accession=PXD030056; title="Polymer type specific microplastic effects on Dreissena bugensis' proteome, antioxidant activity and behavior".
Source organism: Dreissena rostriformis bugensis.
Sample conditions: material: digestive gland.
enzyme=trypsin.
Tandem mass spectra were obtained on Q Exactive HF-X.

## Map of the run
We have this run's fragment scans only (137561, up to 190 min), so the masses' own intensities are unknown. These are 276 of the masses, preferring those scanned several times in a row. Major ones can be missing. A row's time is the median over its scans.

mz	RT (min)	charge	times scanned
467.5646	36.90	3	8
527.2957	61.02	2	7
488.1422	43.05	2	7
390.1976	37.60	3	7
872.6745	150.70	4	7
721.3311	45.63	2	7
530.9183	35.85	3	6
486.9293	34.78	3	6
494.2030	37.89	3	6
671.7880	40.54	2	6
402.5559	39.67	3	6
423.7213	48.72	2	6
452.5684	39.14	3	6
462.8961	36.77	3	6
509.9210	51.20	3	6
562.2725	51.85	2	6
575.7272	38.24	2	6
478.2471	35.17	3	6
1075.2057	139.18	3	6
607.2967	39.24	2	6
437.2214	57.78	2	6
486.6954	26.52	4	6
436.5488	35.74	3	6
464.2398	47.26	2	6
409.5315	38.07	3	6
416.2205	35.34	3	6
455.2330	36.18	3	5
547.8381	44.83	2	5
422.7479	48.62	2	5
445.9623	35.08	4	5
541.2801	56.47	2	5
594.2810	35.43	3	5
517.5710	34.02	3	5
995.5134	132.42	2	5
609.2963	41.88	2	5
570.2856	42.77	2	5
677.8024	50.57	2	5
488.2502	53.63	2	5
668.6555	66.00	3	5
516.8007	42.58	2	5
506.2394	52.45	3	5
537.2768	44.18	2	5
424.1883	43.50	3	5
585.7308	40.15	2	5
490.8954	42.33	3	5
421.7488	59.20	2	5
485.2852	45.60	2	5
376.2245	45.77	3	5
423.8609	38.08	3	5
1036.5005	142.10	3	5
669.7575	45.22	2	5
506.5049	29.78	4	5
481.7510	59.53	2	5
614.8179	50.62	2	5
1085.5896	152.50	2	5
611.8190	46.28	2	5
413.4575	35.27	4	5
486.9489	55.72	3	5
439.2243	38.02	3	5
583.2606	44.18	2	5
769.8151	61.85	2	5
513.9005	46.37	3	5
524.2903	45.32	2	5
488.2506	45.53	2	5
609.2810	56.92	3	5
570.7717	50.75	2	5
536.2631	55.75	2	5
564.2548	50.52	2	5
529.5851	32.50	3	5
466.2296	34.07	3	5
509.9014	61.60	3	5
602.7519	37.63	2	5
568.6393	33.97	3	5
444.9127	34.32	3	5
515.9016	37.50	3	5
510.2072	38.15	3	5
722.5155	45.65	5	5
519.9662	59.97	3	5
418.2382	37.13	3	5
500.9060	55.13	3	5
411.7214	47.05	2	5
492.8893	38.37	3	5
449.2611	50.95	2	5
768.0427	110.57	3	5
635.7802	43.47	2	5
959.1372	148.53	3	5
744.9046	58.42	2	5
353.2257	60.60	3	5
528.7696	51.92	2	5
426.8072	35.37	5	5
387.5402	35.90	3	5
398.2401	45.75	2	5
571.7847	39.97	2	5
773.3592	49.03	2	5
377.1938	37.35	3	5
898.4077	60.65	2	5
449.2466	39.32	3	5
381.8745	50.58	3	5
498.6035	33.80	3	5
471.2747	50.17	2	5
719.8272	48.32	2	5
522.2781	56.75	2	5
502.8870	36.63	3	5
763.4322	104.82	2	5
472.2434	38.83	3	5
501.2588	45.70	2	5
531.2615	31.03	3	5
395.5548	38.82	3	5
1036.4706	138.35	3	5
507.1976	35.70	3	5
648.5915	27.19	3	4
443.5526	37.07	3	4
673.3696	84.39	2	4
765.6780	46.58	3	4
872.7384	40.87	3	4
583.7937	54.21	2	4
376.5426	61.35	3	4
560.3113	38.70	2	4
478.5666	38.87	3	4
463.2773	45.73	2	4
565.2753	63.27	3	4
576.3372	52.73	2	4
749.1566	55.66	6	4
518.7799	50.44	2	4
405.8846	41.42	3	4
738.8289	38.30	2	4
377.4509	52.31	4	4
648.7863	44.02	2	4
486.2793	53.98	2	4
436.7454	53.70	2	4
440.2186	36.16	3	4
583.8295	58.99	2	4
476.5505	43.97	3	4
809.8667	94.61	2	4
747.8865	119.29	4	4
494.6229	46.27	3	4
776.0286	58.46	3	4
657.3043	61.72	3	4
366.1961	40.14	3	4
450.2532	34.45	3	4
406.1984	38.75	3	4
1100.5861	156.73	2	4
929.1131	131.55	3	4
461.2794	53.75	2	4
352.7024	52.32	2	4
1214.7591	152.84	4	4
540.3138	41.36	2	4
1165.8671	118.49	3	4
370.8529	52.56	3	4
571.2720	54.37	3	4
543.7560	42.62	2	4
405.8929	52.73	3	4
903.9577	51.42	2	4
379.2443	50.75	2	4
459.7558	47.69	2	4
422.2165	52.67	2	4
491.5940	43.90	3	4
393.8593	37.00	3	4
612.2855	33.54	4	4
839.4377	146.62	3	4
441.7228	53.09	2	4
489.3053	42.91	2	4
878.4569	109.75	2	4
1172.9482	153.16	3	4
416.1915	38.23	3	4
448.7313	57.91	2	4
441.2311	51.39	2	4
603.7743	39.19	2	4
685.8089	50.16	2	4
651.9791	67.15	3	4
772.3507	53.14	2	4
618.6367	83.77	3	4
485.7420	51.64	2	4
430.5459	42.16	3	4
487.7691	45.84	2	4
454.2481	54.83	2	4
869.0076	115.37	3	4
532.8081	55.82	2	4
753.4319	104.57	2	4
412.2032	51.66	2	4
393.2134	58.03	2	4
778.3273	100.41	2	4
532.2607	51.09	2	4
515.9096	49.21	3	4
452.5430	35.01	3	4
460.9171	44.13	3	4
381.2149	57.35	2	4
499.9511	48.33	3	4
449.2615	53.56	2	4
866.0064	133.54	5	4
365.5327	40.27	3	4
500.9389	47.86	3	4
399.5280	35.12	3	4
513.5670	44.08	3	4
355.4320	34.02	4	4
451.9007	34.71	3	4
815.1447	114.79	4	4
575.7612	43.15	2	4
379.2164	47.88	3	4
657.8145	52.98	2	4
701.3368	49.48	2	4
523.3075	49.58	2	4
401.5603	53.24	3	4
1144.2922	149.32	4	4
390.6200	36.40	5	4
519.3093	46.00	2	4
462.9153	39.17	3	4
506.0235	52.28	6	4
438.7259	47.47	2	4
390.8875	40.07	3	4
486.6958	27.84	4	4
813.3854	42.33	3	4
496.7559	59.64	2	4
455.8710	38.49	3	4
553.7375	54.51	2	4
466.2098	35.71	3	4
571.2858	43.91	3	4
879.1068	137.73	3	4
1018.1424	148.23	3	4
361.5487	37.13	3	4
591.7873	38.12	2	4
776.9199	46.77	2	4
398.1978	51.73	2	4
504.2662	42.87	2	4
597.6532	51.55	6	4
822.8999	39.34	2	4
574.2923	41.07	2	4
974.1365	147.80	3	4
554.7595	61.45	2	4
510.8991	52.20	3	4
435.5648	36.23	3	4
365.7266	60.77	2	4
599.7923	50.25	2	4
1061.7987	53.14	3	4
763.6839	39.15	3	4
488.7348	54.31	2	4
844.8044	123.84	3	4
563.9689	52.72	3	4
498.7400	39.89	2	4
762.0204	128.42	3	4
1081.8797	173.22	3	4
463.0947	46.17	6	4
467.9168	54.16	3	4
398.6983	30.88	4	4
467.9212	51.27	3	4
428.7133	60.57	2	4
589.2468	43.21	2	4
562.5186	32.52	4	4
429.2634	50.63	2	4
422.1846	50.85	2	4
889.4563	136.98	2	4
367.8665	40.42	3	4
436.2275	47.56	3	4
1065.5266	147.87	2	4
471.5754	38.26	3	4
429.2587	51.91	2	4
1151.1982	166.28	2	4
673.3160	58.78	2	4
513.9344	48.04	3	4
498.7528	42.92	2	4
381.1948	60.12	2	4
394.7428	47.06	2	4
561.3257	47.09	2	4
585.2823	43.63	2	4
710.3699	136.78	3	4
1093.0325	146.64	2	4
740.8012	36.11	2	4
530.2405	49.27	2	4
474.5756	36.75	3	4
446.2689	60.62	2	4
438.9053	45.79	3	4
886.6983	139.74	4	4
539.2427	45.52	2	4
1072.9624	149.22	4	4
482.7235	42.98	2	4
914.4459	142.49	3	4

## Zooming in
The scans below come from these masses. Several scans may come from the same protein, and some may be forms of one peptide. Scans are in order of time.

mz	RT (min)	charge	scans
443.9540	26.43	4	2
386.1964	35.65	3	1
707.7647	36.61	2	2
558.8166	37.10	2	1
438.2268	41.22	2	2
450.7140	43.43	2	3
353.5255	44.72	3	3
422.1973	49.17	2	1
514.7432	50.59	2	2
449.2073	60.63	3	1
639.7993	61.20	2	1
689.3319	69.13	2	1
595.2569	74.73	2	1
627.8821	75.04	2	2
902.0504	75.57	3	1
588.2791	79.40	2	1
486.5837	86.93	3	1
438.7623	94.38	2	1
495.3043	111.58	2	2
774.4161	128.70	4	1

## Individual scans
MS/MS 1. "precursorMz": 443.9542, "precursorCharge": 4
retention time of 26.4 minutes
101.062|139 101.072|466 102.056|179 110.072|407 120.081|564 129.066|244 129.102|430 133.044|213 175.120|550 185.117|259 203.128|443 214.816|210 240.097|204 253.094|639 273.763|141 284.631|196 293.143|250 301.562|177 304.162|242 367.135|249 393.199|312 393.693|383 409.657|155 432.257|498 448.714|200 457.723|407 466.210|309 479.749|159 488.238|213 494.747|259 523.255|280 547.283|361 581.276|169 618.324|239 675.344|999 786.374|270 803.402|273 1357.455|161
Proposed peptide: VDHNFDGGQQGADKER
Confidence: 99%
Peaks accounted for:
101.062|139(?) 101.072|466(Q immonium) 102.056|179(E immonium) 110.072|407(H immonium) 120.081|564(F immonium) 129.066|244(internal GA) 129.102|430(?) 133.044|213(?) 175.120|550(y1) 185.117|259(?) 203.128|443(?) 214.816|210(?) 240.097|204(?) 253.094|639(internal DH) 273.763|141(?) 284.631|196(?) 293.143|250(?) 301.562|177(?) 304.162|242(y2) 367.135|249(internal DHN) 393.199|312(y7-H2O(2+)) 393.693|383(y7-NH3(2+)) 409.657|155(?) 432.257|498(y3) 448.714|200(?) 457.723|407(y8-NH3(2+)) 466.210|309(b4) 479.749|159(?) 488.238|213(?) 494.747|259(y9(2+)) 523.255|280(y10(2+)) 547.283|361(y4) 581.276|169(?) 618.324|239(y5) 675.344|999(y6) 786.374|270(y7-NH3) 803.402|273(y7) 1357.455|161(?)

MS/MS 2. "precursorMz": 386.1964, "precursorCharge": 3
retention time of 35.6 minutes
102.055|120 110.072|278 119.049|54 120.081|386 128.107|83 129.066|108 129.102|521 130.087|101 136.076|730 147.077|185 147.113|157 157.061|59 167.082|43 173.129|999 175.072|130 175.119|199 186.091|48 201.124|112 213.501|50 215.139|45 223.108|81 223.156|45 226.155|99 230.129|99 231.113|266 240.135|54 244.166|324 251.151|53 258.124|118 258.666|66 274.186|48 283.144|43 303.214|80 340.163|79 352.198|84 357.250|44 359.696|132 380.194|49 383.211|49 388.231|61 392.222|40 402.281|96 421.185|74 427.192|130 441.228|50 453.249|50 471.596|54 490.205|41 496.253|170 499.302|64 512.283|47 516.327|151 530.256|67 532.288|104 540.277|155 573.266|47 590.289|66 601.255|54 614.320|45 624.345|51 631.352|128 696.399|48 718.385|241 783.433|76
Proposed peptide: QFYSDNVRK
Confidence: 99%
Peaks accounted for:
102.055|120(?) 110.072|278(?) 119.049|54(?) 120.081|386(F immonium) 128.107|83(?) 129.066|108(?) 129.102|521(y1-H2O) 130.087|101(y1-NH3) 136.076|730(Y immonium) 147.077|185(?) 147.113|157(y1) 157.061|59(?) 167.082|43(?) 173.129|999(?) 175.072|130(?) 175.119|199(?) 186.091|48(?) 201.124|112(?) 213.501|50(?) 215.139|45(?) 223.108|81(?) 223.156|45(?) 226.155|99(?) 230.129|99(?) 231.113|266(?) 240.135|54(y6(3+)) 244.166|324(?) 251.151|53(?) 258.124|118(b2-H2O) 258.666|66(y4(2+)) 274.186|48(?) 283.144|43(?) 303.214|80(y2) 340.163|79(?) 352.198|84(?) 357.250|44(?) 359.696|132(y6(2+)) 380.194|49(p-H2O(3+)) 383.211|49(?) 388.231|61(?) 392.222|40(?) 402.281|96(y3) 421.185|74(b3-H2O) 427.192|130(?) 441.228|50(y7(2+)) 453.249|50(?) 471.596|54(?) 490.205|41(?) 496.253|170(?) 499.302|64(y4-NH3) 512.283|47(?) 516.327|151(y4) 530.256|67(?) 532.288|104(?) 540.277|155(?) 573.266|47(?) 590.289|66(?) 601.255|54(?) 614.320|45(y5-NH3) 624.345|51(?) 631.352|128(y5) 696.399|48(?) 718.385|241(y6) 783.433|76(?)

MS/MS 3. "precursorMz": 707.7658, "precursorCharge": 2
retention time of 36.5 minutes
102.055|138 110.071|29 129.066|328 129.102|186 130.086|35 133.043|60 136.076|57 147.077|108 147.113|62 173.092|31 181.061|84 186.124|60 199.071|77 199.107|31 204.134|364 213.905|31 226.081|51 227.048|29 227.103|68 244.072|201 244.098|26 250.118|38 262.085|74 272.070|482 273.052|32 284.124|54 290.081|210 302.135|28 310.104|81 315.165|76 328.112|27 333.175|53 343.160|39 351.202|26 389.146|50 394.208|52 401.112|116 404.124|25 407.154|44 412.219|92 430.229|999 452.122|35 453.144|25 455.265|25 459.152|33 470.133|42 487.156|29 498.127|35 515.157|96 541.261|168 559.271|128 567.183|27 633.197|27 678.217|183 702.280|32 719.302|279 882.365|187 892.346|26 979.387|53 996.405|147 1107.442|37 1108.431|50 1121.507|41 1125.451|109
Proposed peptide: no peptide assigned

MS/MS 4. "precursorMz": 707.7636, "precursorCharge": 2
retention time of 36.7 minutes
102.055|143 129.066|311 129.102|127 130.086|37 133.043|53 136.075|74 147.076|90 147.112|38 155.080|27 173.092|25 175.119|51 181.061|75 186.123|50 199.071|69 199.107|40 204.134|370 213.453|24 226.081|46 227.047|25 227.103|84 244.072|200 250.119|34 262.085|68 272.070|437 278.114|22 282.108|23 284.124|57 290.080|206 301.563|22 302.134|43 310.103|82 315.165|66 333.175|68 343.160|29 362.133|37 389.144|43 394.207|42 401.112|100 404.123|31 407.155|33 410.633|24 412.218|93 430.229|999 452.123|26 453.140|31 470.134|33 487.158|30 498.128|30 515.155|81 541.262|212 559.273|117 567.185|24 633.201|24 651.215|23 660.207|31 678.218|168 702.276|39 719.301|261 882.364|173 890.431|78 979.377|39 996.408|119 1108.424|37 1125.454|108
Proposed peptide: no reliable match

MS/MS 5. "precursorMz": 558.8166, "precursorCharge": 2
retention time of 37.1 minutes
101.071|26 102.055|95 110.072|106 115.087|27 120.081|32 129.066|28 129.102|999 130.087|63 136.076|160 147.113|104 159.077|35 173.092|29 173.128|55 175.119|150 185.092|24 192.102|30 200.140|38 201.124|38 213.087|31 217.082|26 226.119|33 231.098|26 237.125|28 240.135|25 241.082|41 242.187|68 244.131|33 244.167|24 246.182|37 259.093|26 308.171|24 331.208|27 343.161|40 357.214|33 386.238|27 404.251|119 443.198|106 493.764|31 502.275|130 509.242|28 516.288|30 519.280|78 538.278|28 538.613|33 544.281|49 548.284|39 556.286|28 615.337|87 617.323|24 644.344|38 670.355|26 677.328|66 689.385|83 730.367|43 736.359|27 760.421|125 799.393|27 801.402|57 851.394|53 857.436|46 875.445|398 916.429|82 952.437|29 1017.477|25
Proposed peptide: LKDAGIDGTVK
Confidence: 99%
Peaks accounted for:
101.071|26(?) 102.055|95(?) 110.072|106(?) 115.087|27(?) 120.081|32(?) 129.066|28(?) 129.102|999(y1-H2O) 130.087|63(y1-NH3) 136.076|160(?) 147.113|104(y1) 159.077|35(?) 173.092|29(?) 173.128|55(?) 175.119|150(?) 185.092|24(?) 192.102|30(?) 200.140|38(?) 201.124|38(?) 213.087|31(?) 217.082|26(?) 226.119|33(?) 231.098|26(?) 237.125|28(?) 240.135|25(?) 241.082|41(?) 242.187|68(b2) 244.131|33(?) 244.167|24(?) 246.182|37(y2) 259.093|26(?) 308.171|24(y6-NH3(2+)) 331.208|27(?) 343.161|40(internal GIDG) 357.214|33(b3) 386.238|27(y4-H2O) 404.251|119(y4) 443.198|106(?) 493.764|31(y10-NH3(2+)) 502.275|130(y10(2+)) 509.242|28(?) 516.288|30(?) 519.280|78(y5) 538.278|28(?) 538.613|33(?) 544.281|49(?) 548.284|39(?) 556.286|28(?) 615.337|87(y6-NH3) 617.323|24(?) 644.344|38(?) 670.355|26(?) 677.328|66(?) 689.385|83(y7) 730.367|43(?) 736.359|27(?) 760.421|125(y8) 799.393|27(?) 801.402|57(?) 851.394|53(?) 857.436|46(y9-H2O) 875.445|398(y9) 916.429|82(?) 952.437|29(?) 1017.477|25(?)

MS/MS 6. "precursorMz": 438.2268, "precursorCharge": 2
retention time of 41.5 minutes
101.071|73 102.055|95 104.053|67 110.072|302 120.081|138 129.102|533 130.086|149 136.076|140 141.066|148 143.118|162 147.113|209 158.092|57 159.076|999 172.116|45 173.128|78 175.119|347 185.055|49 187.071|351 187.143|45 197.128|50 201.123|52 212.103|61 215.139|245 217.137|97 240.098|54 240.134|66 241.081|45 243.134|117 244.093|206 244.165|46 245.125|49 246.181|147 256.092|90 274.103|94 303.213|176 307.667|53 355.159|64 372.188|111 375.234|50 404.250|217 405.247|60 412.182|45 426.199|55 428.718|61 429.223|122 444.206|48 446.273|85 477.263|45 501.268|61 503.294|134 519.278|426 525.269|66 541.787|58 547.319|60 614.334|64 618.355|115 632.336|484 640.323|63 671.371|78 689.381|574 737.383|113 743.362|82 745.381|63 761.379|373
Against scan 5, this peptide measures about 241.18 Da lighter. Recurring here: that scan's y1, y2, y4, y5 and y7.
Proposed peptide: DAGIDGTVK
Confidence: 99%
Peaks accounted for:
101.071|73(?) 102.055|95(?) 104.053|67(?) 110.072|302(?) 120.081|138(?) 129.102|533(y1-H2O) 130.086|149(y1-NH3) 136.076|140(?) 141.066|148(?) 143.118|162(?) 147.113|209(y1) 158.092|57(?) 159.076|999(a2) 172.116|45(?) 173.128|78(?) 175.119|347(?) 185.055|49(?) 187.071|351(b2) 187.143|45(?) 197.128|50(?) 201.123|52(?) 212.103|61(?) 215.139|245(?) 217.137|97(?) 240.098|54(?) 240.134|66(?) 241.081|45(?) 243.134|117(?) 244.093|206(b3) 244.165|46(?) 245.125|49(?) 246.181|147(y2) 256.092|90(internal DGT-H2O) 274.103|94(internal DGT) 303.213|176(?) 307.667|53(?) 355.159|64(?) 372.188|111(?) 375.234|50(?) 404.250|217(y4) 405.247|60(?) 412.182|45(?) 426.199|55(?) 428.718|61(?) 429.223|122(p-H2O(2+)) 444.206|48(?) 446.273|85(?) 477.263|45(?) 501.268|61(y5-H2O) 503.294|134(?) 519.278|426(y5) 525.269|66(?) 541.787|58(?) 547.319|60(?) 614.334|64(?) 618.355|115(?) 632.336|484(?) 640.323|63(?) 671.371|78(y7-H2O) 689.381|574(y7) 737.383|113(?) 743.362|82(?) 745.381|63(?) 761.379|373(?)

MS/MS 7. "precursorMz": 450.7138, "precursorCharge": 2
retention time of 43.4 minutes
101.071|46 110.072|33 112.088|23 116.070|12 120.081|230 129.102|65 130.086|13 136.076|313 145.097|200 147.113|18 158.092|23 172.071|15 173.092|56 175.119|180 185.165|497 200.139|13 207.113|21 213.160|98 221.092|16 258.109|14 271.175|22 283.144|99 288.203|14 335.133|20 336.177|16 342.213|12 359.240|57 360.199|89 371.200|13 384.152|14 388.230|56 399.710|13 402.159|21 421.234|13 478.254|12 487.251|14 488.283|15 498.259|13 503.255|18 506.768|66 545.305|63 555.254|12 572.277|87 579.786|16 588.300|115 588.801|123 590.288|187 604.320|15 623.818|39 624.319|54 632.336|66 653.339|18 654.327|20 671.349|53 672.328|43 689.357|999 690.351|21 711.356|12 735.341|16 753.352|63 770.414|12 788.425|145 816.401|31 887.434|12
Proposed peptide: FYSDNVR
Confidence: 99%
Peaks accounted for:
101.071|46(?) 110.072|33(?) 112.088|23(R-NH3 immonium) 116.070|12(?) 120.081|230(F immonium) 129.102|65(?) 130.086|13(?) 136.076|313(Y immonium) 145.097|200(?) 147.113|18(?) 158.092|23(y1-NH3) 172.071|15(?) 173.092|56(?) 175.119|180(y1) 185.165|497(?) 200.139|13(?) 207.113|21(?) 213.160|98(?) 221.092|16(?) 258.109|14(?) 271.175|22(?) 283.144|99(a2) 288.203|14(?) 335.133|20(?) 336.177|16(?) 342.213|12(?) 359.240|57(?) 360.199|89(?) 371.200|13(y3-NH3) 384.152|14(?) 388.230|56(y3) 399.710|13(?) 402.159|21(?) 421.234|13(?) 478.254|12(?) 487.251|14(?) 488.283|15(?) 498.259|13(?) 503.255|18(y4) 506.768|66(?) 545.305|63(?) 555.254|12(?) 572.277|87(y5-H2O) 579.786|16(?) 588.300|115(?) 588.801|123(?) 590.288|187(y5) 604.320|15(?) 623.818|39(?) 624.319|54(?) 632.336|66(?) 653.339|18(?) 654.327|20(?) 671.349|53(?) 672.328|43(?) 689.357|999(?) 690.351|21(?) 711.356|12(?) 735.341|16(y6-H2O) 753.352|63(y6) 770.414|12(?) 788.425|145(?) 816.401|31(?) 887.434|12(?)

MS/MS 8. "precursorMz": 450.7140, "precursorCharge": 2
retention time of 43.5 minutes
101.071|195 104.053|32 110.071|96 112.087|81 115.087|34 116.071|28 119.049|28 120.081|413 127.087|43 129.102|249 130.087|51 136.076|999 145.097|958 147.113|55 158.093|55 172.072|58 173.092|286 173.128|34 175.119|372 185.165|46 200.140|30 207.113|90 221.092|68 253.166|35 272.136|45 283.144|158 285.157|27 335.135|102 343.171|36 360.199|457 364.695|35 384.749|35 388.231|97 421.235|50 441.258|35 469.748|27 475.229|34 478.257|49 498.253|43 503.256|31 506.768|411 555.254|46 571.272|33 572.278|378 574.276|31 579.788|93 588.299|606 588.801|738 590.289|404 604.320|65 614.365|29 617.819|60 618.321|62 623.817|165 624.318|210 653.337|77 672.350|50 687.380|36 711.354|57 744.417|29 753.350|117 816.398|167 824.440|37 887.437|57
Same precursor as scan 7 and at about the same time. Shared peaks include that scan's y1, y3, y4, y5 and y6.
Proposed peptide: FYSDNVR
Confidence: 98%
Peaks accounted for:
101.071|195(?) 104.053|32(?) 110.071|96(?) 112.087|81(R-NH3 immonium) 115.087|34(?) 116.071|28(?) 119.049|28(?) 120.081|413(F immonium) 127.087|43(?) 129.102|249(?) 130.087|51(?) 136.076|999(Y immonium) 145.097|958(?) 147.113|55(?) 158.093|55(y1-NH3) 172.072|58(?) 173.092|286(?) 173.128|34(?) 175.119|372(y1) 185.165|46(?) 200.140|30(?) 207.113|90(?) 221.092|68(?) 253.166|35(?) 272.136|45(?) 283.144|158(a2) 285.157|27(?) 335.135|102(?) 343.171|36(?) 360.199|457(?) 364.695|35(?) 384.749|35(?) 388.231|97(y3) 421.235|50(?) 441.258|35(?) 469.748|27(?) 475.229|34(?) 478.257|49(?) 498.253|43(?) 503.256|31(y4) 506.768|411(?) 555.254|46(?) 571.272|33(?) 572.278|378(y5-H2O) 574.276|31(?) 579.788|93(?) 588.299|606(?) 588.801|738(?) 590.289|404(y5) 604.320|65(?) 614.365|29(?) 617.819|60(?) 618.321|62(?) 623.817|165(?) 624.318|210(?) 653.337|77(?) 672.350|50(?) 687.380|36(?) 711.354|57(?) 744.417|29(?) 753.350|117(y6) 816.398|167(?) 824.440|37(?) 887.437|57(?)

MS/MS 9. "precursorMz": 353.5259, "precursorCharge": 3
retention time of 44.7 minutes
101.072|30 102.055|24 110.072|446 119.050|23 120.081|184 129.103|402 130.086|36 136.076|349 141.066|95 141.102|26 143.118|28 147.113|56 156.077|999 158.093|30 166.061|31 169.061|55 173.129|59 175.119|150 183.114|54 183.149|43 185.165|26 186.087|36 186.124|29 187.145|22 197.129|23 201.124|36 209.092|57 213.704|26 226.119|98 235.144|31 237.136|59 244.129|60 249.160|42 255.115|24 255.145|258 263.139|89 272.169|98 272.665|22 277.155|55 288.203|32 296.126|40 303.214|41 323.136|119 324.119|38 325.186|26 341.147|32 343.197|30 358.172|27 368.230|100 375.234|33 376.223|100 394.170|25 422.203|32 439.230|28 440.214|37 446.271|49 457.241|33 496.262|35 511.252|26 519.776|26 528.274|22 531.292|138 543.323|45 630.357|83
Proposed peptide: ANDKVYLVH
Confidence: 99%
Peaks accounted for:
101.072|30(?) 102.055|24(?) 110.072|446(H immonium) 119.050|23(?) 120.081|184(?) 129.103|402(?) 130.086|36(?) 136.076|349(Y immonium) 141.066|95(?) 141.102|26(?) 143.118|28(?) 147.113|56(?) 156.077|999(y1) 158.093|30(a2) 166.061|31(?) 169.061|55(b2-NH3) 173.129|59(?) 175.119|150(?) 183.114|54(?) 183.149|43(?) 185.165|26(?) 186.087|36(b2) 186.124|29(?) 187.145|22(?) 197.129|23(?) 201.124|36(?) 209.092|57(?) 213.704|26(?) 226.119|98(?) 235.144|31(internal VY-CO) 237.136|59(y2-H2O) 244.129|60(internal DK) 249.160|42(internal YL-CO) 255.115|24(?) 255.145|258(y2) 263.139|89(internal VY) 272.169|98(?) 272.665|22(?) 277.155|55(internal YL) 288.203|32(?) 296.126|40(?) 303.214|41(?) 323.136|119(?) 324.119|38(?) 325.186|26(?) 341.147|32(?) 343.197|30(internal DKV) 358.172|27(internal NDK) 368.230|100(y3) 375.234|33(?) 376.223|100(internal VYL) 394.170|25(?) 422.203|32(?) 439.230|28(?) 440.214|37(?) 446.271|49(?) 457.241|33(internal NDKV) 496.262|35(?) 511.252|26(b5-NH3) 519.776|26(?) 528.274|22(b5) 531.292|138(y4) 543.323|45(?) 630.357|83(y5)

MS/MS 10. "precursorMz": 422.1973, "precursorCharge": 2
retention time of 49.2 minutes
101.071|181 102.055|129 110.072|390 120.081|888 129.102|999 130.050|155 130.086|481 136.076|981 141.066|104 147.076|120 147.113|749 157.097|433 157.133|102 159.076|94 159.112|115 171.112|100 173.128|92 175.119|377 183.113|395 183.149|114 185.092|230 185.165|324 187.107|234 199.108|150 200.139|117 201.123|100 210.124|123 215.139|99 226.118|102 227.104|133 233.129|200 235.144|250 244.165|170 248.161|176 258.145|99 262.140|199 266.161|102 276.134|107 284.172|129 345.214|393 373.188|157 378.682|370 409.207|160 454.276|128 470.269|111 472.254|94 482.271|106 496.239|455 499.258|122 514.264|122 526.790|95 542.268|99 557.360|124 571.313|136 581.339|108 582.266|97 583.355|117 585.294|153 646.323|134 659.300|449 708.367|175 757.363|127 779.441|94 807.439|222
Proposed peptide: SPYSFDK
Confidence: 99%
Peaks accounted for:
101.071|181(?) 102.055|129(?) 110.072|390(?) 120.081|888(F immonium) 129.102|999(y1-H2O) 130.050|155(?) 130.086|481(y1-NH3) 136.076|981(Y immonium) 141.066|104(?) 147.076|120(?) 147.113|749(y1) 157.097|433(a2) 157.133|102(?) 159.076|94(?) 159.112|115(?) 171.112|100(?) 173.128|92(?) 175.119|377(?) 183.113|395(?) 183.149|114(?) 185.092|230(b2) 185.165|324(?) 187.107|234(?) 199.108|150(?) 200.139|117(?) 201.123|100(?) 210.124|123(?) 215.139|99(?) 226.118|102(?) 227.104|133(?) 233.129|200(?) 235.144|250(?) 244.165|170(?) 248.161|176(?) 258.145|99(?) 262.140|199(y2) 266.161|102(?) 276.134|107(?) 284.172|129(?) 345.214|393(?) 373.188|157(?) 378.682|370(y6(2+)) 409.207|160(y3) 454.276|128(?) 470.269|111(?) 472.254|94(?) 482.271|106(?) 496.239|455(y4) 499.258|122(?) 514.264|122(?) 526.790|95(?) 542.268|99(?) 557.360|124(?) 571.313|136(?) 581.339|108(?) 582.266|97(b5) 583.355|117(?) 585.294|153(?) 646.323|134(?) 659.300|449(y5) 708.367|175(?) 757.363|127(?) 779.441|94(?) 807.439|222(?)

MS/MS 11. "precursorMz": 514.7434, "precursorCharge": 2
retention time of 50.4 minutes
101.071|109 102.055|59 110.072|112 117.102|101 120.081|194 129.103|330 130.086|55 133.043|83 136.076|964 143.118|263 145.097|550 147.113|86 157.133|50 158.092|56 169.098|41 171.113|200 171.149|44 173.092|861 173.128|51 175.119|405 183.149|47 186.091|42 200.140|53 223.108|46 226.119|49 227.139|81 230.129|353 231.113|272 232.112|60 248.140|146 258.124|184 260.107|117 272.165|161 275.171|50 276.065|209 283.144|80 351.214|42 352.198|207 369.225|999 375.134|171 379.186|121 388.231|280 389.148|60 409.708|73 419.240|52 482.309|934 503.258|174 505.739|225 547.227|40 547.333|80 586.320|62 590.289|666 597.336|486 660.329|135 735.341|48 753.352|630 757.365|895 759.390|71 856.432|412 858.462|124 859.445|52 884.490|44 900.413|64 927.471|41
Against scan 8, this peptide measures about 128.06 Da heavier. Shared peaks include that scan's y1, y3, y4, y5 and y6.
Proposed peptide: QFYSDNVR
Confidence: 99%
Peaks accounted for:
101.071|109(a1) 102.055|59(?) 110.072|112(?) 117.102|101(?) 120.081|194(F immonium) 129.103|330(?) 130.086|55(?) 133.043|83(?) 136.076|964(Y immonium) 143.118|263(?) 145.097|550(?) 147.113|86(?) 157.133|50(?) 158.092|56(y1-NH3) 169.098|41(?) 171.113|200(?) 171.149|44(?) 173.092|861(?) 173.128|51(?) 175.119|405(y1) 183.149|47(?) 186.091|42(?) 200.140|53(?) 223.108|46(?) 226.119|49(?) 227.139|81(?) 230.129|353(?) 231.113|272(?) 232.112|60(?) 248.140|146(a2) 258.124|184(b2-H2O) 260.107|117(?) 272.165|161(?) 275.171|50(?) 276.065|209(?) 283.144|80(?) 351.214|42(?) 352.198|207(?) 369.225|999(?) 375.134|171(?) 379.186|121(?) 388.231|280(y3) 389.148|60(?) 409.708|73(?) 419.240|52(?) 482.309|934(?) 503.258|174(y4) 505.739|225(p-H2O(2+)) 547.227|40(?) 547.333|80(?) 586.320|62(?) 590.289|666(y5) 597.336|486(?) 660.329|135(?) 735.341|48(y6-H2O) 753.352|630(y6) 757.365|895(?) 759.390|71(?) 856.432|412(?) 858.462|124(?) 859.445|52(?) 884.490|44(?) 900.413|64(y7) 927.471|41(?)

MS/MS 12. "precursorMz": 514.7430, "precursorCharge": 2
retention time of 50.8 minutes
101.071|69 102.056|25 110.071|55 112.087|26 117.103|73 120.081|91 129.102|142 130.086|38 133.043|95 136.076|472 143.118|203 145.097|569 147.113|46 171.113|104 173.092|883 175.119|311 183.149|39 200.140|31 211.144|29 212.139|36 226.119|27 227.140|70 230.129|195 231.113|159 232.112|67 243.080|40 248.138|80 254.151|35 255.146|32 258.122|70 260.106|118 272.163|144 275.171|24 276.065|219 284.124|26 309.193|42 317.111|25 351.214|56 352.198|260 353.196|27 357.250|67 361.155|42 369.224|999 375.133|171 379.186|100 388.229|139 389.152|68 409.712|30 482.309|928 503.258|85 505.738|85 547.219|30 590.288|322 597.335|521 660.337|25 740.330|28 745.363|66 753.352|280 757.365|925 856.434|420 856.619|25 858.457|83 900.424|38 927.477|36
The same precursor as scan 11 and at about the same time. Shared peaks include scan 11's y1, y3, y4, y5, y6 and y7.
Proposed peptide: QFYSDNVR
Confidence: 90%
Peaks accounted for:
101.071|69(a1) 102.056|25(?) 110.071|55(?) 112.087|26(R-NH3 immonium) 117.103|73(?) 120.081|91(F immonium) 129.102|142(?) 130.086|38(?) 133.043|95(?) 136.076|472(Y immonium) 143.118|203(?) 145.097|569(?) 147.113|46(?) 171.113|104(?) 173.092|883(?) 175.119|311(y1) 183.149|39(?) 200.140|31(?) 211.144|29(?) 212.139|36(?) 226.119|27(?) 227.140|70(?) 230.129|195(?) 231.113|159(?) 232.112|67(?) 243.080|40(?) 248.138|80(a2) 254.151|35(?) 255.146|32(?) 258.122|70(b2-H2O) 260.106|118(?) 272.163|144(?) 275.171|24(?) 276.065|219(?) 284.124|26(?) 309.193|42(?) 317.111|25(?) 351.214|56(?) 352.198|260(?) 353.196|27(?) 357.250|67(?) 361.155|42(?) 369.224|999(?) 375.133|171(?) 379.186|100(?) 388.229|139(y3) 389.152|68(?) 409.712|30(?) 482.309|928(?) 503.258|85(y4) 505.738|85(p-H2O(2+)) 547.219|30(?) 590.288|322(y5) 597.335|521(?) 660.337|25(?) 740.330|28(?) 745.363|66(?) 753.352|280(y6) 757.365|925(?) 856.434|420(?) 856.619|25(?) 858.457|83(?) 900.424|38(y7) 927.477|36(?)

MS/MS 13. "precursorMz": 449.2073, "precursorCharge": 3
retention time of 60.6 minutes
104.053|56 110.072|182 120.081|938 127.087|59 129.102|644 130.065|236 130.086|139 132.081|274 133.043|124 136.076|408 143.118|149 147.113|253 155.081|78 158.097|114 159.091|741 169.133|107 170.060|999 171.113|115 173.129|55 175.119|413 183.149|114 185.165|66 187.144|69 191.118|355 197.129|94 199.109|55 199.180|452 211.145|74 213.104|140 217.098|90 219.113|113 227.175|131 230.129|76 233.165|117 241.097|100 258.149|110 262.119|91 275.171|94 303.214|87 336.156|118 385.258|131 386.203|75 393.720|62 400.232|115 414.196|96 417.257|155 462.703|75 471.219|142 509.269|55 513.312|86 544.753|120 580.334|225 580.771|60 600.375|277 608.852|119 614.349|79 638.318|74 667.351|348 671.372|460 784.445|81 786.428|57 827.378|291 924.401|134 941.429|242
Proposed peptide: WAFNC(cam)SYNKR
Confidence: 99%
Peaks accounted for:
104.053|56(?) 110.072|182(?) 120.081|938(F immonium) 127.087|59(?) 129.102|644(?) 130.065|236(?) 130.086|139(?) 132.081|274(?) 133.043|124(C(cam) immonium) 136.076|408(Y immonium) 143.118|149(?) 147.113|253(?) 155.081|78(?) 158.097|114(?) 159.091|741(W immonium) 169.133|107(?) 170.060|999(?) 171.113|115(?) 173.129|55(?) 175.119|413(y1) 183.149|114(?) 185.165|66(?) 187.144|69(?) 191.118|355(?) 197.129|94(?) 199.109|55(?) 199.180|452(?) 211.145|74(?) 213.104|140(?) 217.098|90(?) 219.113|113(?) 227.175|131(?) 230.129|76(a2) 233.165|117(?) 241.097|100(?) 258.149|110(?) 262.119|91(?) 275.171|94(?) 303.214|87(y2) 336.156|118(?) 385.258|131(?) 386.203|75(?) 393.720|62(?) 400.232|115(y3-NH3) 414.196|96(y6(2+)) 417.257|155(y3) 462.703|75(y7-NH3(2+)) 471.219|142(y7(2+)) 509.269|55(?) 513.312|86(?) 544.753|120(y8(2+)) 580.334|225(?) 580.771|60(?) 600.375|277(?) 608.852|119(?) 614.349|79(?) 638.318|74(?) 667.351|348(y5) 671.372|460(?) 784.445|81(?) 786.428|57(?) 827.378|291(y6) 924.401|134(y7-NH3) 941.429|242(y7)

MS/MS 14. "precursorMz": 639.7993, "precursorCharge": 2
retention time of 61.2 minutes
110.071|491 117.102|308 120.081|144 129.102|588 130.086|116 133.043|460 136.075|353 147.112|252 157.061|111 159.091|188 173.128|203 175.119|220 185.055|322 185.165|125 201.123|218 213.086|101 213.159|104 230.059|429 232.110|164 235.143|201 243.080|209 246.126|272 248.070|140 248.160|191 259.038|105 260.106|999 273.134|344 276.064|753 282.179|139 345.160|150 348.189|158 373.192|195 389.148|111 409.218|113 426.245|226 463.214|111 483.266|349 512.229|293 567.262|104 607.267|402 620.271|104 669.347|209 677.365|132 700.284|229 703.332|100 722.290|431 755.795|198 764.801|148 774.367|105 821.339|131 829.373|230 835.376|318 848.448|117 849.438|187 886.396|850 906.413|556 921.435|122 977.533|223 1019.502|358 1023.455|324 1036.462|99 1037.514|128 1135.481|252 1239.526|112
Proposed peptide: VC(cam)IAIDGSDNSK
Confidence: 99%
Peaks accounted for:
110.071|491(?) 117.102|308(?) 120.081|144(?) 129.102|588(y1-H2O) 130.086|116(y1-NH3) 133.043|460(C(cam) immonium) 136.075|353(?) 147.112|252(y1) 157.061|111(?) 159.091|188(?) 173.128|203(?) 175.119|220(?) 185.055|322(?) 185.165|125(?) 201.123|218(?) 213.086|101(?) 213.159|104(?) 230.059|429(?) 232.110|164(a2) 235.143|201(?) 243.080|209(?) 246.126|272(?) 248.070|140(?) 248.160|191(?) 259.038|105(?) 260.106|999(b2) 273.134|344(?) 276.064|753(?) 282.179|139(?) 345.160|150(internal C(cam)IA) 348.189|158(y3) 373.192|195(b3) 389.148|111(?) 409.218|113(?) 426.245|226(?) 463.214|111(y4) 483.266|349(?) 512.229|293(?) 567.262|104(?) 607.267|402(y6) 620.271|104(?) 669.347|209(?) 677.365|132(?) 700.284|229(?) 703.332|100(?) 722.290|431(y7) 755.795|198(?) 764.801|148(?) 774.367|105(?) 821.339|131(?) 829.373|230(?) 835.376|318(y8) 848.448|117(?) 849.438|187(?) 886.396|850(?) 906.413|556(y9) 921.435|122(?) 977.533|223(?) 1019.502|358(y10) 1023.455|324(?) 1036.462|99(?) 1037.514|128(?) 1135.481|252(?) 1239.526|112(?)

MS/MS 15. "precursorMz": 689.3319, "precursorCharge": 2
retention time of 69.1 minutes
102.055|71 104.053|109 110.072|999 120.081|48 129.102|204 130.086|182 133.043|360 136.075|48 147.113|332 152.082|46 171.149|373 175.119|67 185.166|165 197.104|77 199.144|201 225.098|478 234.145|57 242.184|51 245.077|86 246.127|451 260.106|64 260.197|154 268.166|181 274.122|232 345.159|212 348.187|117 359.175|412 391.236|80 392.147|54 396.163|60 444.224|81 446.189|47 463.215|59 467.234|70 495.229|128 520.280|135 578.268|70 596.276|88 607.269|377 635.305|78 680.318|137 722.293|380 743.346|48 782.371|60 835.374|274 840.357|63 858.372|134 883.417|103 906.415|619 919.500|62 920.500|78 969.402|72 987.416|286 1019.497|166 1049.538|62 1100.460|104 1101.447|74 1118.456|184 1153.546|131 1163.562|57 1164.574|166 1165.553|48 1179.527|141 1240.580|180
Against scan 14, this peptide measures about 99.07 Da heavier. Shared peaks include scan 14's y1, y3, y4, y6, y7, y8, y9 and y10. Moved by the same mass: scan 14's b2 to 359.175 (b3 here).
Proposed peptide: VVC(cam)IAIDGSDNSK
Confidence: 90%
Peaks accounted for:
102.055|71(?) 104.053|109(?) 110.072|999(?) 120.081|48(?) 129.102|204(y1-H2O) 130.086|182(y1-NH3) 133.043|360(C(cam) immonium) 136.075|48(?) 147.113|332(y1) 152.082|46(?) 171.149|373(a2) 175.119|67(?) 185.166|165(?) 197.104|77(?) 199.144|201(b2) 225.098|478(?) 234.145|57(y2) 242.184|51(?) 245.077|86(?) 246.127|451(?) 260.106|64(?) 260.197|154(?) 268.166|181(?) 274.122|232(?) 345.159|212(internal C(cam)IA) 348.187|117(y3) 359.175|412(b3) 391.236|80(?) 392.147|54(?) 396.163|60(?) 444.224|81(internal VC(cam)IA) 446.189|47(y4-NH3) 463.215|59(y4) 467.234|70(?) 495.229|128(?) 520.280|135(?) 578.268|70(?) 596.276|88(?) 607.269|377(y6) 635.305|78(?) 680.318|137(?) 722.293|380(y7) 743.346|48(?) 782.371|60(?) 835.374|274(y8) 840.357|63(?) 858.372|134(?) 883.417|103(?) 906.415|619(y9) 919.500|62(?) 920.500|78(?) 969.402|72(?) 987.416|286(?) 1019.497|166(y10) 1049.538|62(?) 1100.460|104(?) 1101.447|74(?) 1118.456|184(?) 1153.546|131(?) 1163.562|57(?) 1164.574|166(?) 1165.553|48(?) 1179.527|141(y11) 1240.580|180(?)

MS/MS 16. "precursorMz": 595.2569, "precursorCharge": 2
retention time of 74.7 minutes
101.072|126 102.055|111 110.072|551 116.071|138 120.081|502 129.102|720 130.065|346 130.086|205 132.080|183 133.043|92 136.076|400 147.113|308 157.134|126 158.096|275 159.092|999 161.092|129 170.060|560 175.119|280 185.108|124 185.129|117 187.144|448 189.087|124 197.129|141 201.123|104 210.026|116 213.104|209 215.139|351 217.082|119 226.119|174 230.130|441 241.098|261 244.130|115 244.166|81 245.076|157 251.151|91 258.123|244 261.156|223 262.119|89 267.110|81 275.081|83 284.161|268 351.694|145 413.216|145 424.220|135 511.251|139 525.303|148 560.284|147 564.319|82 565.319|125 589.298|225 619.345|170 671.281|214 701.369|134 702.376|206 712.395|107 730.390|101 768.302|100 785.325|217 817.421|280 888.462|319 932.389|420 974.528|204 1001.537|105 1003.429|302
Compared with scan 13, this peptide measures about 156.10 Da lighter. Moved by the same mass: that scan's y2 to 147.113 (y1 here), y3 to 261.156 (y2 here), y5 to 511.251 (y4 here), y6 to 671.281 (y5 here), y7 to 785.325 (y6 here).
Proposed peptide: WAFNC(cam)SYNK
Confidence: 99%
Peaks accounted for:
101.072|126(?) 102.055|111(?) 110.072|551(?) 116.071|138(?) 120.081|502(F immonium) 129.102|720(y1-H2O) 130.065|346(?) 130.086|205(y1-NH3) 132.080|183(?) 133.043|92(C(cam) immonium) 136.076|400(Y immonium) 147.113|308(y1) 157.134|126(?) 158.096|275(?) 159.092|999(W immonium) 161.092|129(?) 170.060|560(?) 175.119|280(?) 185.108|124(?) 185.129|117(?) 187.144|448(?) 189.087|124(?) 197.129|141(?) 201.123|104(?) 210.026|116(?) 213.104|209(?) 215.139|351(?) 217.082|119(?) 226.119|174(?) 230.130|441(a2) 241.098|261(?) 244.130|115(y2-NH3) 244.166|81(?) 245.076|157(?) 251.151|91(?) 258.123|244(b2) 261.156|223(y2) 262.119|89(?) 267.110|81(?) 275.081|83(?) 284.161|268(?) 351.694|145(?) 413.216|145(?) 424.220|135(y3) 511.251|139(y4) 525.303|148(?) 560.284|147(?) 564.319|82(?) 565.319|125(?) 589.298|225(?) 619.345|170(?) 671.281|214(y5) 701.369|134(?) 702.376|206(?) 712.395|107(?) 730.390|101(?) 768.302|100(y6-NH3) 785.325|217(y6) 817.421|280(?) 888.462|319(?) 932.389|420(y7) 974.528|204(?) 1001.537|105(?) 1003.429|302(y8)

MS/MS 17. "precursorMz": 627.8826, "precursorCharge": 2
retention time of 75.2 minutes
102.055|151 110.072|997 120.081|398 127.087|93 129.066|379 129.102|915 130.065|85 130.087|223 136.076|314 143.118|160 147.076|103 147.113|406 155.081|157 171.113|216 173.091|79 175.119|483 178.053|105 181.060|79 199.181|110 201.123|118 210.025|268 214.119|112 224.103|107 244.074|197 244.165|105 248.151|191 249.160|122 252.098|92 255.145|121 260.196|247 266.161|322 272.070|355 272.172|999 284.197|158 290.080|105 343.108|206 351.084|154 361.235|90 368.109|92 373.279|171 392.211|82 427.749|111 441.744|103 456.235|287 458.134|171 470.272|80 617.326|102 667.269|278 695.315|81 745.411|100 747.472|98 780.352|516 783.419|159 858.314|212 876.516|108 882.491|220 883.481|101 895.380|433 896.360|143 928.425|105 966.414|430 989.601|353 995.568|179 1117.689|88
Proposed peptide: HKLEGFAVLLK
Confidence: 99%
Peaks accounted for:
102.055|151(E immonium) 110.072|997(H immonium) 120.081|398(F immonium) 127.087|93(?) 129.066|379(?) 129.102|915(y1-H2O) 130.065|85(?) 130.087|223(y1-NH3) 136.076|314(?) 143.118|160(?) 147.076|103(?) 147.113|406(y1) 155.081|157(?) 171.113|216(?) 173.091|79(?) 175.119|483(?) 178.053|105(?) 181.060|79(?) 199.181|110(?) 201.123|118(?) 210.025|268(?) 214.119|112(?) 224.103|107(?) 244.074|197(?) 244.165|105(?) 248.151|191(b2-H2O) 249.160|122(?) 252.098|92(?) 255.145|121(?) 260.196|247(y2) 266.161|322(b2) 272.070|355(?) 272.172|999(?) 284.197|158(internal AVL) 290.080|105(?) 343.108|206(?) 351.084|154(?) 361.235|90(b3-H2O) 368.109|92(?) 373.279|171(y3) 392.211|82(b7(2+)) 427.749|111(?) 441.744|103(b8(2+)) 456.235|287(?) 458.134|171(?) 470.272|80(?) 617.326|102(?) 667.269|278(?) 695.315|81(?) 745.411|100(?) 747.472|98(y7) 780.352|516(?) 783.419|159(b7) 858.314|212(?) 876.516|108(y8) 882.491|220(b8) 883.481|101(?) 895.380|433(?) 896.360|143(?) 928.425|105(?) 966.414|430(?) 989.601|353(y9) 995.568|179(b9) 1117.689|88(y10)

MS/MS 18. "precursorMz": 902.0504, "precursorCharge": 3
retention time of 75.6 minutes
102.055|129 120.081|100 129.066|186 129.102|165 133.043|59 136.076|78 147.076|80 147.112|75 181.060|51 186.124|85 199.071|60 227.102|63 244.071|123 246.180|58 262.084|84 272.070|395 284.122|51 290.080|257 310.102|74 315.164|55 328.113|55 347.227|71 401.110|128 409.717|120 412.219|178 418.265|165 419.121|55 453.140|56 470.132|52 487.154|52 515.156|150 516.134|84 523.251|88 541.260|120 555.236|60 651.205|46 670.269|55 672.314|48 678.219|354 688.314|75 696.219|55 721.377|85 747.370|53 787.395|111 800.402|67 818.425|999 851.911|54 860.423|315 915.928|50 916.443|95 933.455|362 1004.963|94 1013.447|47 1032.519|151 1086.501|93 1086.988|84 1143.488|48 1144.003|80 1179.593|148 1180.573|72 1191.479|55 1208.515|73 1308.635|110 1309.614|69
Proposed peptide: EC(pam)DNYC(cam)EPEGKEFVDPSTDATVK
Confidence: 70%
Peaks accounted for:
102.055|129(a1) 120.081|100(F immonium) 129.066|186(?) 129.102|165(y1-H2O) 133.043|59(C(cam) immonium) 136.076|78(Y immonium) 147.076|80(?) 147.112|75(y1) 181.060|51(?) 186.124|85(internal GK) 199.071|60(?) 227.102|63(internal EP) 244.071|123(?) 246.180|58(y2) 262.084|84(internal C(pam)D-CO) 272.070|395(?) 284.122|51(internal PEG) 290.080|257(internal C(pam)D) 310.102|74(?) 315.164|55(internal EGK) 328.113|55(?) 347.227|71(y3) 401.110|128(b3-H2O) 409.717|120(y8(2+)) 412.219|178(internal PEGK) 418.265|165(y4) 419.121|55(b3) 453.140|56(internal YC(cam)E) 470.132|52(?) 487.154|52(?) 515.156|150(b4-H2O) 516.134|84(b4-NH3) 523.251|88(?) 541.260|120(internal PEGKE) 555.236|60(?) 651.205|46(?) 670.269|55(?) 672.314|48(?) 678.219|354(b5-H2O) 688.314|75(?) 696.219|55(b5) 721.377|85(y7) 747.370|53(y14(2+)) 787.395|111(?) 800.402|67(y8-H2O) 818.425|999(y8) 851.911|54(y16-NH3(2+)) 860.423|315(y16(2+)) 915.928|50(y17-H2O(2+)) 916.443|95(y9-NH3) 933.455|362(y9) 1004.963|94(y18(2+)) 1013.447|47(?) 1032.519|151(y10) 1086.501|93(y19(2+)) 1086.988|84(?) 1143.488|48(?) 1144.003|80(?) 1179.593|148(y11) 1180.573|72(?) 1191.479|55(?) 1208.515|73(?) 1308.635|110(y12) 1309.614|69(?)

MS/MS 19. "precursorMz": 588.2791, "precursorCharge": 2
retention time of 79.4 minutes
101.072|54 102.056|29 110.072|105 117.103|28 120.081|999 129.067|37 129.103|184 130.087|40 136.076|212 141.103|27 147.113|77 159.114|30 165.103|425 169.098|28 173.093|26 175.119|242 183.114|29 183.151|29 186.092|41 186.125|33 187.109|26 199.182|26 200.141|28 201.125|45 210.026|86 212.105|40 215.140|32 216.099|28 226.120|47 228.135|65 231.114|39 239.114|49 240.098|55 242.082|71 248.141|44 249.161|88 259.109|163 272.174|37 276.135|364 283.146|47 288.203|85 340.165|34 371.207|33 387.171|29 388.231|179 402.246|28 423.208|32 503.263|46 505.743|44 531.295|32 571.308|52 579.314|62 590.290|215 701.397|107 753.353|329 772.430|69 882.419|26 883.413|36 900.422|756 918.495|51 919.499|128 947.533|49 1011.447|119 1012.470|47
Against scan 11, this peptide measures about 147.07 Da heavier. The peaks in common include scan 11's y1, y3, y4, y5, y6 and y7.
Proposed peptide: FQFYSDNVR
Confidence: 99%
Peaks accounted for:
101.072|54(Q immonium) 102.056|29(?) 110.072|105(?) 117.103|28(?) 120.081|999(F immonium) 129.067|37(?) 129.103|184(?) 130.087|40(?) 136.076|212(Y immonium) 141.103|27(?) 147.113|77(?) 159.114|30(?) 165.103|425(?) 169.098|28(?) 173.093|26(?) 175.119|242(y1) 183.114|29(?) 183.151|29(?) 186.092|41(?) 186.125|33(?) 187.109|26(?) 199.182|26(?) 200.141|28(?) 201.125|45(?) 210.026|86(?) 212.105|40(?) 215.140|32(?) 216.099|28(?) 226.120|47(?) 228.135|65(?) 231.114|39(?) 239.114|49(?) 240.098|55(?) 242.082|71(?) 248.141|44(a2) 249.161|88(?) 259.109|163(b2-NH3) 272.174|37(?) 276.135|364(b2) 283.146|47(?) 288.203|85(?) 340.165|34(?) 371.207|33(y3-NH3) 387.171|29(?) 388.231|179(y3) 402.246|28(?) 423.208|32(b3) 503.263|46(y4) 505.743|44(y8-H2O(2+)) 531.295|32(?) 571.308|52(?) 579.314|62(?) 590.290|215(y5) 701.397|107(?) 753.353|329(y6) 772.430|69(?) 882.419|26(y7-H2O) 883.413|36(?) 900.422|756(y7) 918.495|51(?) 919.499|128(?) 947.533|49(?) 1011.447|119(y8-NH3) 1012.470|47(?)

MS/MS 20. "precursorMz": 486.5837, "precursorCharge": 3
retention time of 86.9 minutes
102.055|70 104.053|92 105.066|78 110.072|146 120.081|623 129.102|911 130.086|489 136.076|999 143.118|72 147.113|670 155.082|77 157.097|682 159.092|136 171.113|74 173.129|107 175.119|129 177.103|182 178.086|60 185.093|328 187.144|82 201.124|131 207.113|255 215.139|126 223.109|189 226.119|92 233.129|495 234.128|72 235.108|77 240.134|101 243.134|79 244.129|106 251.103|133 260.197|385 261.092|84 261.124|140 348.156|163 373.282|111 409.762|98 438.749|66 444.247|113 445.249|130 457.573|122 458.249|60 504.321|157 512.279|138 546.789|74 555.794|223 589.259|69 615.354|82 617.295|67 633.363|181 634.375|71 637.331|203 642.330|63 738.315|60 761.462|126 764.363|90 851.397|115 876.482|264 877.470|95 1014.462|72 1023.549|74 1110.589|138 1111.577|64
Compared with scan 10, this peptide measures about 614.35 Da heavier. Recurring here: scan 10's b2 and y1. Moved by the same mass: that scan's y2 to 876.482 (y7 here), y3 to 1023.549 (y8 here), y4 to 1110.589 (y9 here).
Proposed peptide: SPYSFDKEMLLK
Confidence: 99%
Peaks accounted for:
102.055|70(E immonium) 104.053|92(M immonium) 105.066|78(?) 110.072|146(?) 120.081|623(F immonium) 129.102|911(y1-H2O) 130.086|489(y1-NH3) 136.076|999(Y immonium) 143.118|72(?) 147.113|670(y1) 155.082|77(?) 157.097|682(a2) 159.092|136(?) 171.113|74(?) 173.129|107(?) 175.119|129(?) 177.103|182(?) 178.086|60(?) 185.093|328(b2) 187.144|82(y3(2+)) 201.124|131(?) 207.113|255(internal SF-CO) 215.139|126(?) 223.109|189(internal YS-CO) 226.119|92(?) 233.129|495(internal PY-CO) 234.128|72(?) 235.108|77(internal SF) 240.134|101(?) 243.134|79(?) 244.129|106(internal DK) 251.103|133(internal YS) 260.197|385(y2) 261.092|84(internal EM) 261.124|140(internal PY) 348.156|163(b3) 373.282|111(y3) 409.762|98(?) 438.749|66(y7(2+)) 444.247|113(?) 445.249|130(?) 457.573|122(y11(3+)) 458.249|60(?) 504.321|157(y4) 512.279|138(y8(2+)) 546.789|74(y9-H2O(2+)) 555.794|223(y9(2+)) 589.259|69(?) 615.354|82(y5-H2O) 617.295|67(?) 633.363|181(y5) 634.375|71(?) 637.331|203(y10(2+)) 642.330|63(?) 738.315|60(?) 761.462|126(y6) 764.363|90(?) 851.397|115(?) 876.482|264(y7) 877.470|95(?) 1014.462|72(?) 1023.549|74(y8) 1110.589|138(y9) 1111.577|64(?)

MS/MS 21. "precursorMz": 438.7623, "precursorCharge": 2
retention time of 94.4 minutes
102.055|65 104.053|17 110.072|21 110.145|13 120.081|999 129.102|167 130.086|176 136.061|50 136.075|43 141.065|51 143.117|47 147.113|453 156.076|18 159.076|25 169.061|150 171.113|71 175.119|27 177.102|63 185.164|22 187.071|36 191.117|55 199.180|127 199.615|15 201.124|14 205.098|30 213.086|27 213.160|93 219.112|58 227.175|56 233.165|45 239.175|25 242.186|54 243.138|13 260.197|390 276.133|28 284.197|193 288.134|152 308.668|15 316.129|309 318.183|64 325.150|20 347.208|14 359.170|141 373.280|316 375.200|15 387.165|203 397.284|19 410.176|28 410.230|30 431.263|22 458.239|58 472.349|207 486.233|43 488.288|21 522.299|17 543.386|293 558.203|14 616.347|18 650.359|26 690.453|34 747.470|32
Relative to scan 17, this peptide measures about 378.24 Da lighter. Recurring here: scan 17's y1, y2, y3 and y7.
Proposed peptide: EGFAVLLK
Confidence: 99%
Peaks accounted for:
102.055|65(a1) 104.053|17(?) 110.072|21(?) 110.145|13(?) 120.081|999(F immonium) 129.102|167(y1-H2O) 130.086|176(y1-NH3) 136.061|50(?) 136.075|43(?) 141.065|51(?) 143.117|47(internal AV-CO) 147.113|453(y1) 156.076|18(?) 159.076|25(a2) 169.061|150(b2-H2O) 171.113|71(internal AV) 175.119|27(?) 177.102|63(internal GF-CO) 185.164|22(internal VL-CO) 187.071|36(b2) 191.117|55(internal FA-CO) 199.180|127(internal LL-CO) 199.615|15(?) 201.124|14(?) 205.098|30(internal GF) 213.086|27(?) 213.160|93(internal VL) 219.112|58(internal FA) 227.175|56(internal LL) 233.165|45(?) 239.175|25(?) 242.186|54(y2-H2O) 243.138|13(?) 260.197|390(y2) 276.133|28(internal GFA) 284.197|193(internal AVL) 288.134|152(?) 308.668|15(?) 316.129|309(b3-H2O) 318.183|64(internal FAV) 325.150|20(?) 347.208|14(?) 359.170|141(?) 373.280|316(y3) 375.200|15(internal GFAV) 387.165|203(b4-H2O) 397.284|19(?) 410.176|28(?) 410.230|30(?) 431.263|22(internal FAVL) 458.239|58(?) 472.349|207(y4) 486.233|43(b5-H2O) 488.288|21(?) 522.299|17(?) 543.386|293(y5) 558.203|14(?) 616.347|18(?) 650.359|26(?) 690.453|34(y6) 747.470|32(y7)

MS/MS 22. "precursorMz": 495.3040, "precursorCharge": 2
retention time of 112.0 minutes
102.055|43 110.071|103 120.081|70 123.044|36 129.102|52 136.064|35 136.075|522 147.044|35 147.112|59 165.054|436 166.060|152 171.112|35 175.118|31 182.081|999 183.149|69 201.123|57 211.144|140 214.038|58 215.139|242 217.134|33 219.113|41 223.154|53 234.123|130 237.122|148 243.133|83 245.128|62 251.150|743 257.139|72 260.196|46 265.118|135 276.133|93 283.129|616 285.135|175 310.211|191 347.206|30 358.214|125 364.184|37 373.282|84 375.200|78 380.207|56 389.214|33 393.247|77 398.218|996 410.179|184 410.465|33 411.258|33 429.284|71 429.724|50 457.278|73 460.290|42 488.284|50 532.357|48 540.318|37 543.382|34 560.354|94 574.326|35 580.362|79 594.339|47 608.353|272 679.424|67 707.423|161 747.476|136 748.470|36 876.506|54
Relative to scan 21, this peptide measures about 113.08 Da heavier. Recurring here: that scan's y1, y2, y3, y5 and y7.
Proposed peptide: LEGFAVLLK
Confidence: 90%
Peaks accounted for:
102.055|43(E immonium) 110.071|103(?) 120.081|70(F immonium) 123.044|36(?) 129.102|52(y1-H2O) 136.064|35(?) 136.075|522(?) 147.044|35(?) 147.112|59(y1) 165.054|436(?) 166.060|152(?) 171.112|35(?) 175.118|31(?) 182.081|999(?) 183.149|69(?) 201.123|57(?) 211.144|140(?) 214.038|58(?) 215.139|242(a2) 217.134|33(?) 219.113|41(?) 223.154|53(?) 234.123|130(?) 237.122|148(?) 243.133|83(b2) 245.128|62(?) 251.150|743(?) 257.139|72(?) 260.196|46(y2) 265.118|135(?) 276.133|93(?) 283.129|616(?) 285.135|175(?) 310.211|191(?) 347.206|30(?) 358.214|125(?) 364.184|37(?) 373.282|84(y3) 375.200|78(?) 380.207|56(?) 389.214|33(?) 393.247|77(?) 398.218|996(?) 410.179|184(?) 410.465|33(?) 411.258|33(?) 429.284|71(?) 429.724|50(?) 457.278|73(?) 460.290|42(?) 488.284|50(?) 532.357|48(?) 540.318|37(?) 543.382|34(y5) 560.354|94(?) 574.326|35(?) 580.362|79(?) 594.339|47(?) 608.353|272(?) 679.424|67(?) 707.423|161(?) 747.476|136(y7) 748.470|36(?) 876.506|54(y8)

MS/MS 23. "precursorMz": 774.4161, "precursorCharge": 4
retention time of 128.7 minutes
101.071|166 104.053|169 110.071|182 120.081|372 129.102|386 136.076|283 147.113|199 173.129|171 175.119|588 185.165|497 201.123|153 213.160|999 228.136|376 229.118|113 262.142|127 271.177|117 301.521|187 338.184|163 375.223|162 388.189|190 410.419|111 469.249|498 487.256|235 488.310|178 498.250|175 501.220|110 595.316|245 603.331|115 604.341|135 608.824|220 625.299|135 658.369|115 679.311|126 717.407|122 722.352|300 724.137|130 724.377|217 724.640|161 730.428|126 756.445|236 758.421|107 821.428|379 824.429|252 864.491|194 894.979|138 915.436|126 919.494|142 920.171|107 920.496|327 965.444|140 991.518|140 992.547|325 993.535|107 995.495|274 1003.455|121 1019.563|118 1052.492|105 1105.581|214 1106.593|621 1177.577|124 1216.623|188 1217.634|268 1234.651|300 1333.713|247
Proposed peptide: SIHAESPGEGIVKAAAEVGASLVVVGTRGM(ox)GK selected as M+1
Confidence: 90%
Peaks accounted for:
101.071|166(?) 104.053|169(M immonium) 110.071|182(H immonium) 120.081|372(?) 129.102|386(y1-H2O) 136.076|283(?) 147.113|199(y1) 173.129|171(a2) 175.119|588(?) 185.165|497(?) 201.123|153(b2) 213.160|999(?) 228.136|376(internal VGA) 229.118|113(?) 262.142|127(?) 271.177|117(internal KAA) 301.521|187(?) 338.184|163(b3) 375.223|162(?) 388.189|190(?) 410.419|111(?) 469.249|498(?) 487.256|235(?) 488.310|178(?) 498.250|175(?) 501.220|110(?) 595.316|245(?) 603.331|115(?) 604.341|135(?) 608.824|220(?) 625.299|135(b6) 658.369|115(?) 679.311|126(?) 717.407|122(?) 722.352|300(b7) 724.137|130(y30(4+)) 724.377|217(b15(2+)) 724.640|161(?) 730.428|126(?) 756.445|236(?) 758.421|107(b24(3+)) 821.428|379(y8) 824.429|252(b17(2+)) 864.491|194(?) 894.979|138(y19(2+)) 915.436|126(?) 919.494|142(y29(3+)) 920.171|107(?) 920.496|327(y9) 965.444|140(b10) 991.518|140(?) 992.547|325(?) 993.535|107(?) 995.495|274(?) 1003.455|121(?) 1019.563|118(y10) 1052.492|105(?) 1105.581|214(?) 1106.593|621(?) 1177.577|124(b12) 1216.623|188(?) 1217.634|268(?) 1234.651|300(?) 1333.713|247(?)

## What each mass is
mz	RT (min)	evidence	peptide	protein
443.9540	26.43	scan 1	VDHNFDGGQQGADKER	Phytanoyl-CoA dioxygenase (A0A9D4F5X2)
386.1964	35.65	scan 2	QFYSDNVRK	UspA domain-containing protein (A0A9D4S5V4)
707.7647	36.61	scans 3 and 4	not assigned	-
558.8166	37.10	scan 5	LKDAGIDGTVK	UspA domain-containing protein (A0A9D4S5V4)
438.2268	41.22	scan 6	DAGIDGTVK	UspA domain-containing protein (A0A9D4S5V4)
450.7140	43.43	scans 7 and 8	FYSDNVR	UspA domain-containing protein (A0A9D4S5V4)
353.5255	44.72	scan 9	ANDKVYLVH	UspA domain-containing protein (A0A9D4S5V4)
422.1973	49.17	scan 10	SPYSFDK	UspA domain-containing protein (A0A9D4S5V4)
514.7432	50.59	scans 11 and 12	QFYSDNVR	UspA domain-containing protein (A0A9D4S5V4)
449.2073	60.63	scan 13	WAFNC(cam)SYNKR	Phytanoyl-CoA dioxygenase (A0A9D4F5X2)
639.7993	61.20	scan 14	VC(cam)IAIDGSDNSK	UspA domain-containing protein (A0A9D4S5V4)
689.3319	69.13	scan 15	VVC(cam)IAIDGSDNSK	UspA domain-containing protein (A0A9D4S5V4)
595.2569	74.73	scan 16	WAFNC(cam)SYNK	Phytanoyl-CoA dioxygenase (A0A9D4F5X2)
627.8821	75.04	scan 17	HKLEGFAVLLK	UspA domain-containing protein (A0A9D4S5V4)
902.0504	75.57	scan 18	EC(pam)DNYC(cam)EPEGKEFVDPSTDATVK (uncertain)	Phytanoyl-CoA dioxygenase (A0A9D4F5X2), if the peptide is right
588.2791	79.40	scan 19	FQFYSDNVR	UspA domain-containing protein (A0A9D4S5V4)
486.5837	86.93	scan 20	SPYSFDKEMLLK	UspA domain-containing protein (A0A9D4S5V4)
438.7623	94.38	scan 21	EGFAVLLK	UspA domain-containing protein (A0A9D4S5V4)
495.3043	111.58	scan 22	LEGFAVLLK	UspA domain-containing protein (A0A9D4S5V4)
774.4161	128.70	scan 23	SIHAESPGEGIVKAAAEVGASLVVVGTRGM(ox)GK selected as M+1	UspA domain-containing protein (A0A9D4S5V4)

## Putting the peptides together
- Scans 1, 13 and 16: 3 peptides of Phytanoyl-CoA dioxygenase (DPMN_145385, A0A9D4F5X2, Dreissena polymorpha). These scans cover residues 176-191 and 232-241 of its 297 residues. Scan 18 may belong here too.
- Scans 2, 5, 6, 7, 8, 9, 10, 11, 12, 14, 15, 17, 19, 20, 21, 22 and 23: 15 peptides of UspA domain-containing protein (DPMN_016795, A0A9D4S5V4, Dreissena polymorpha). These scans cover residues 11-23, 26-44, 60-71 and 82-133 of its 165 residues.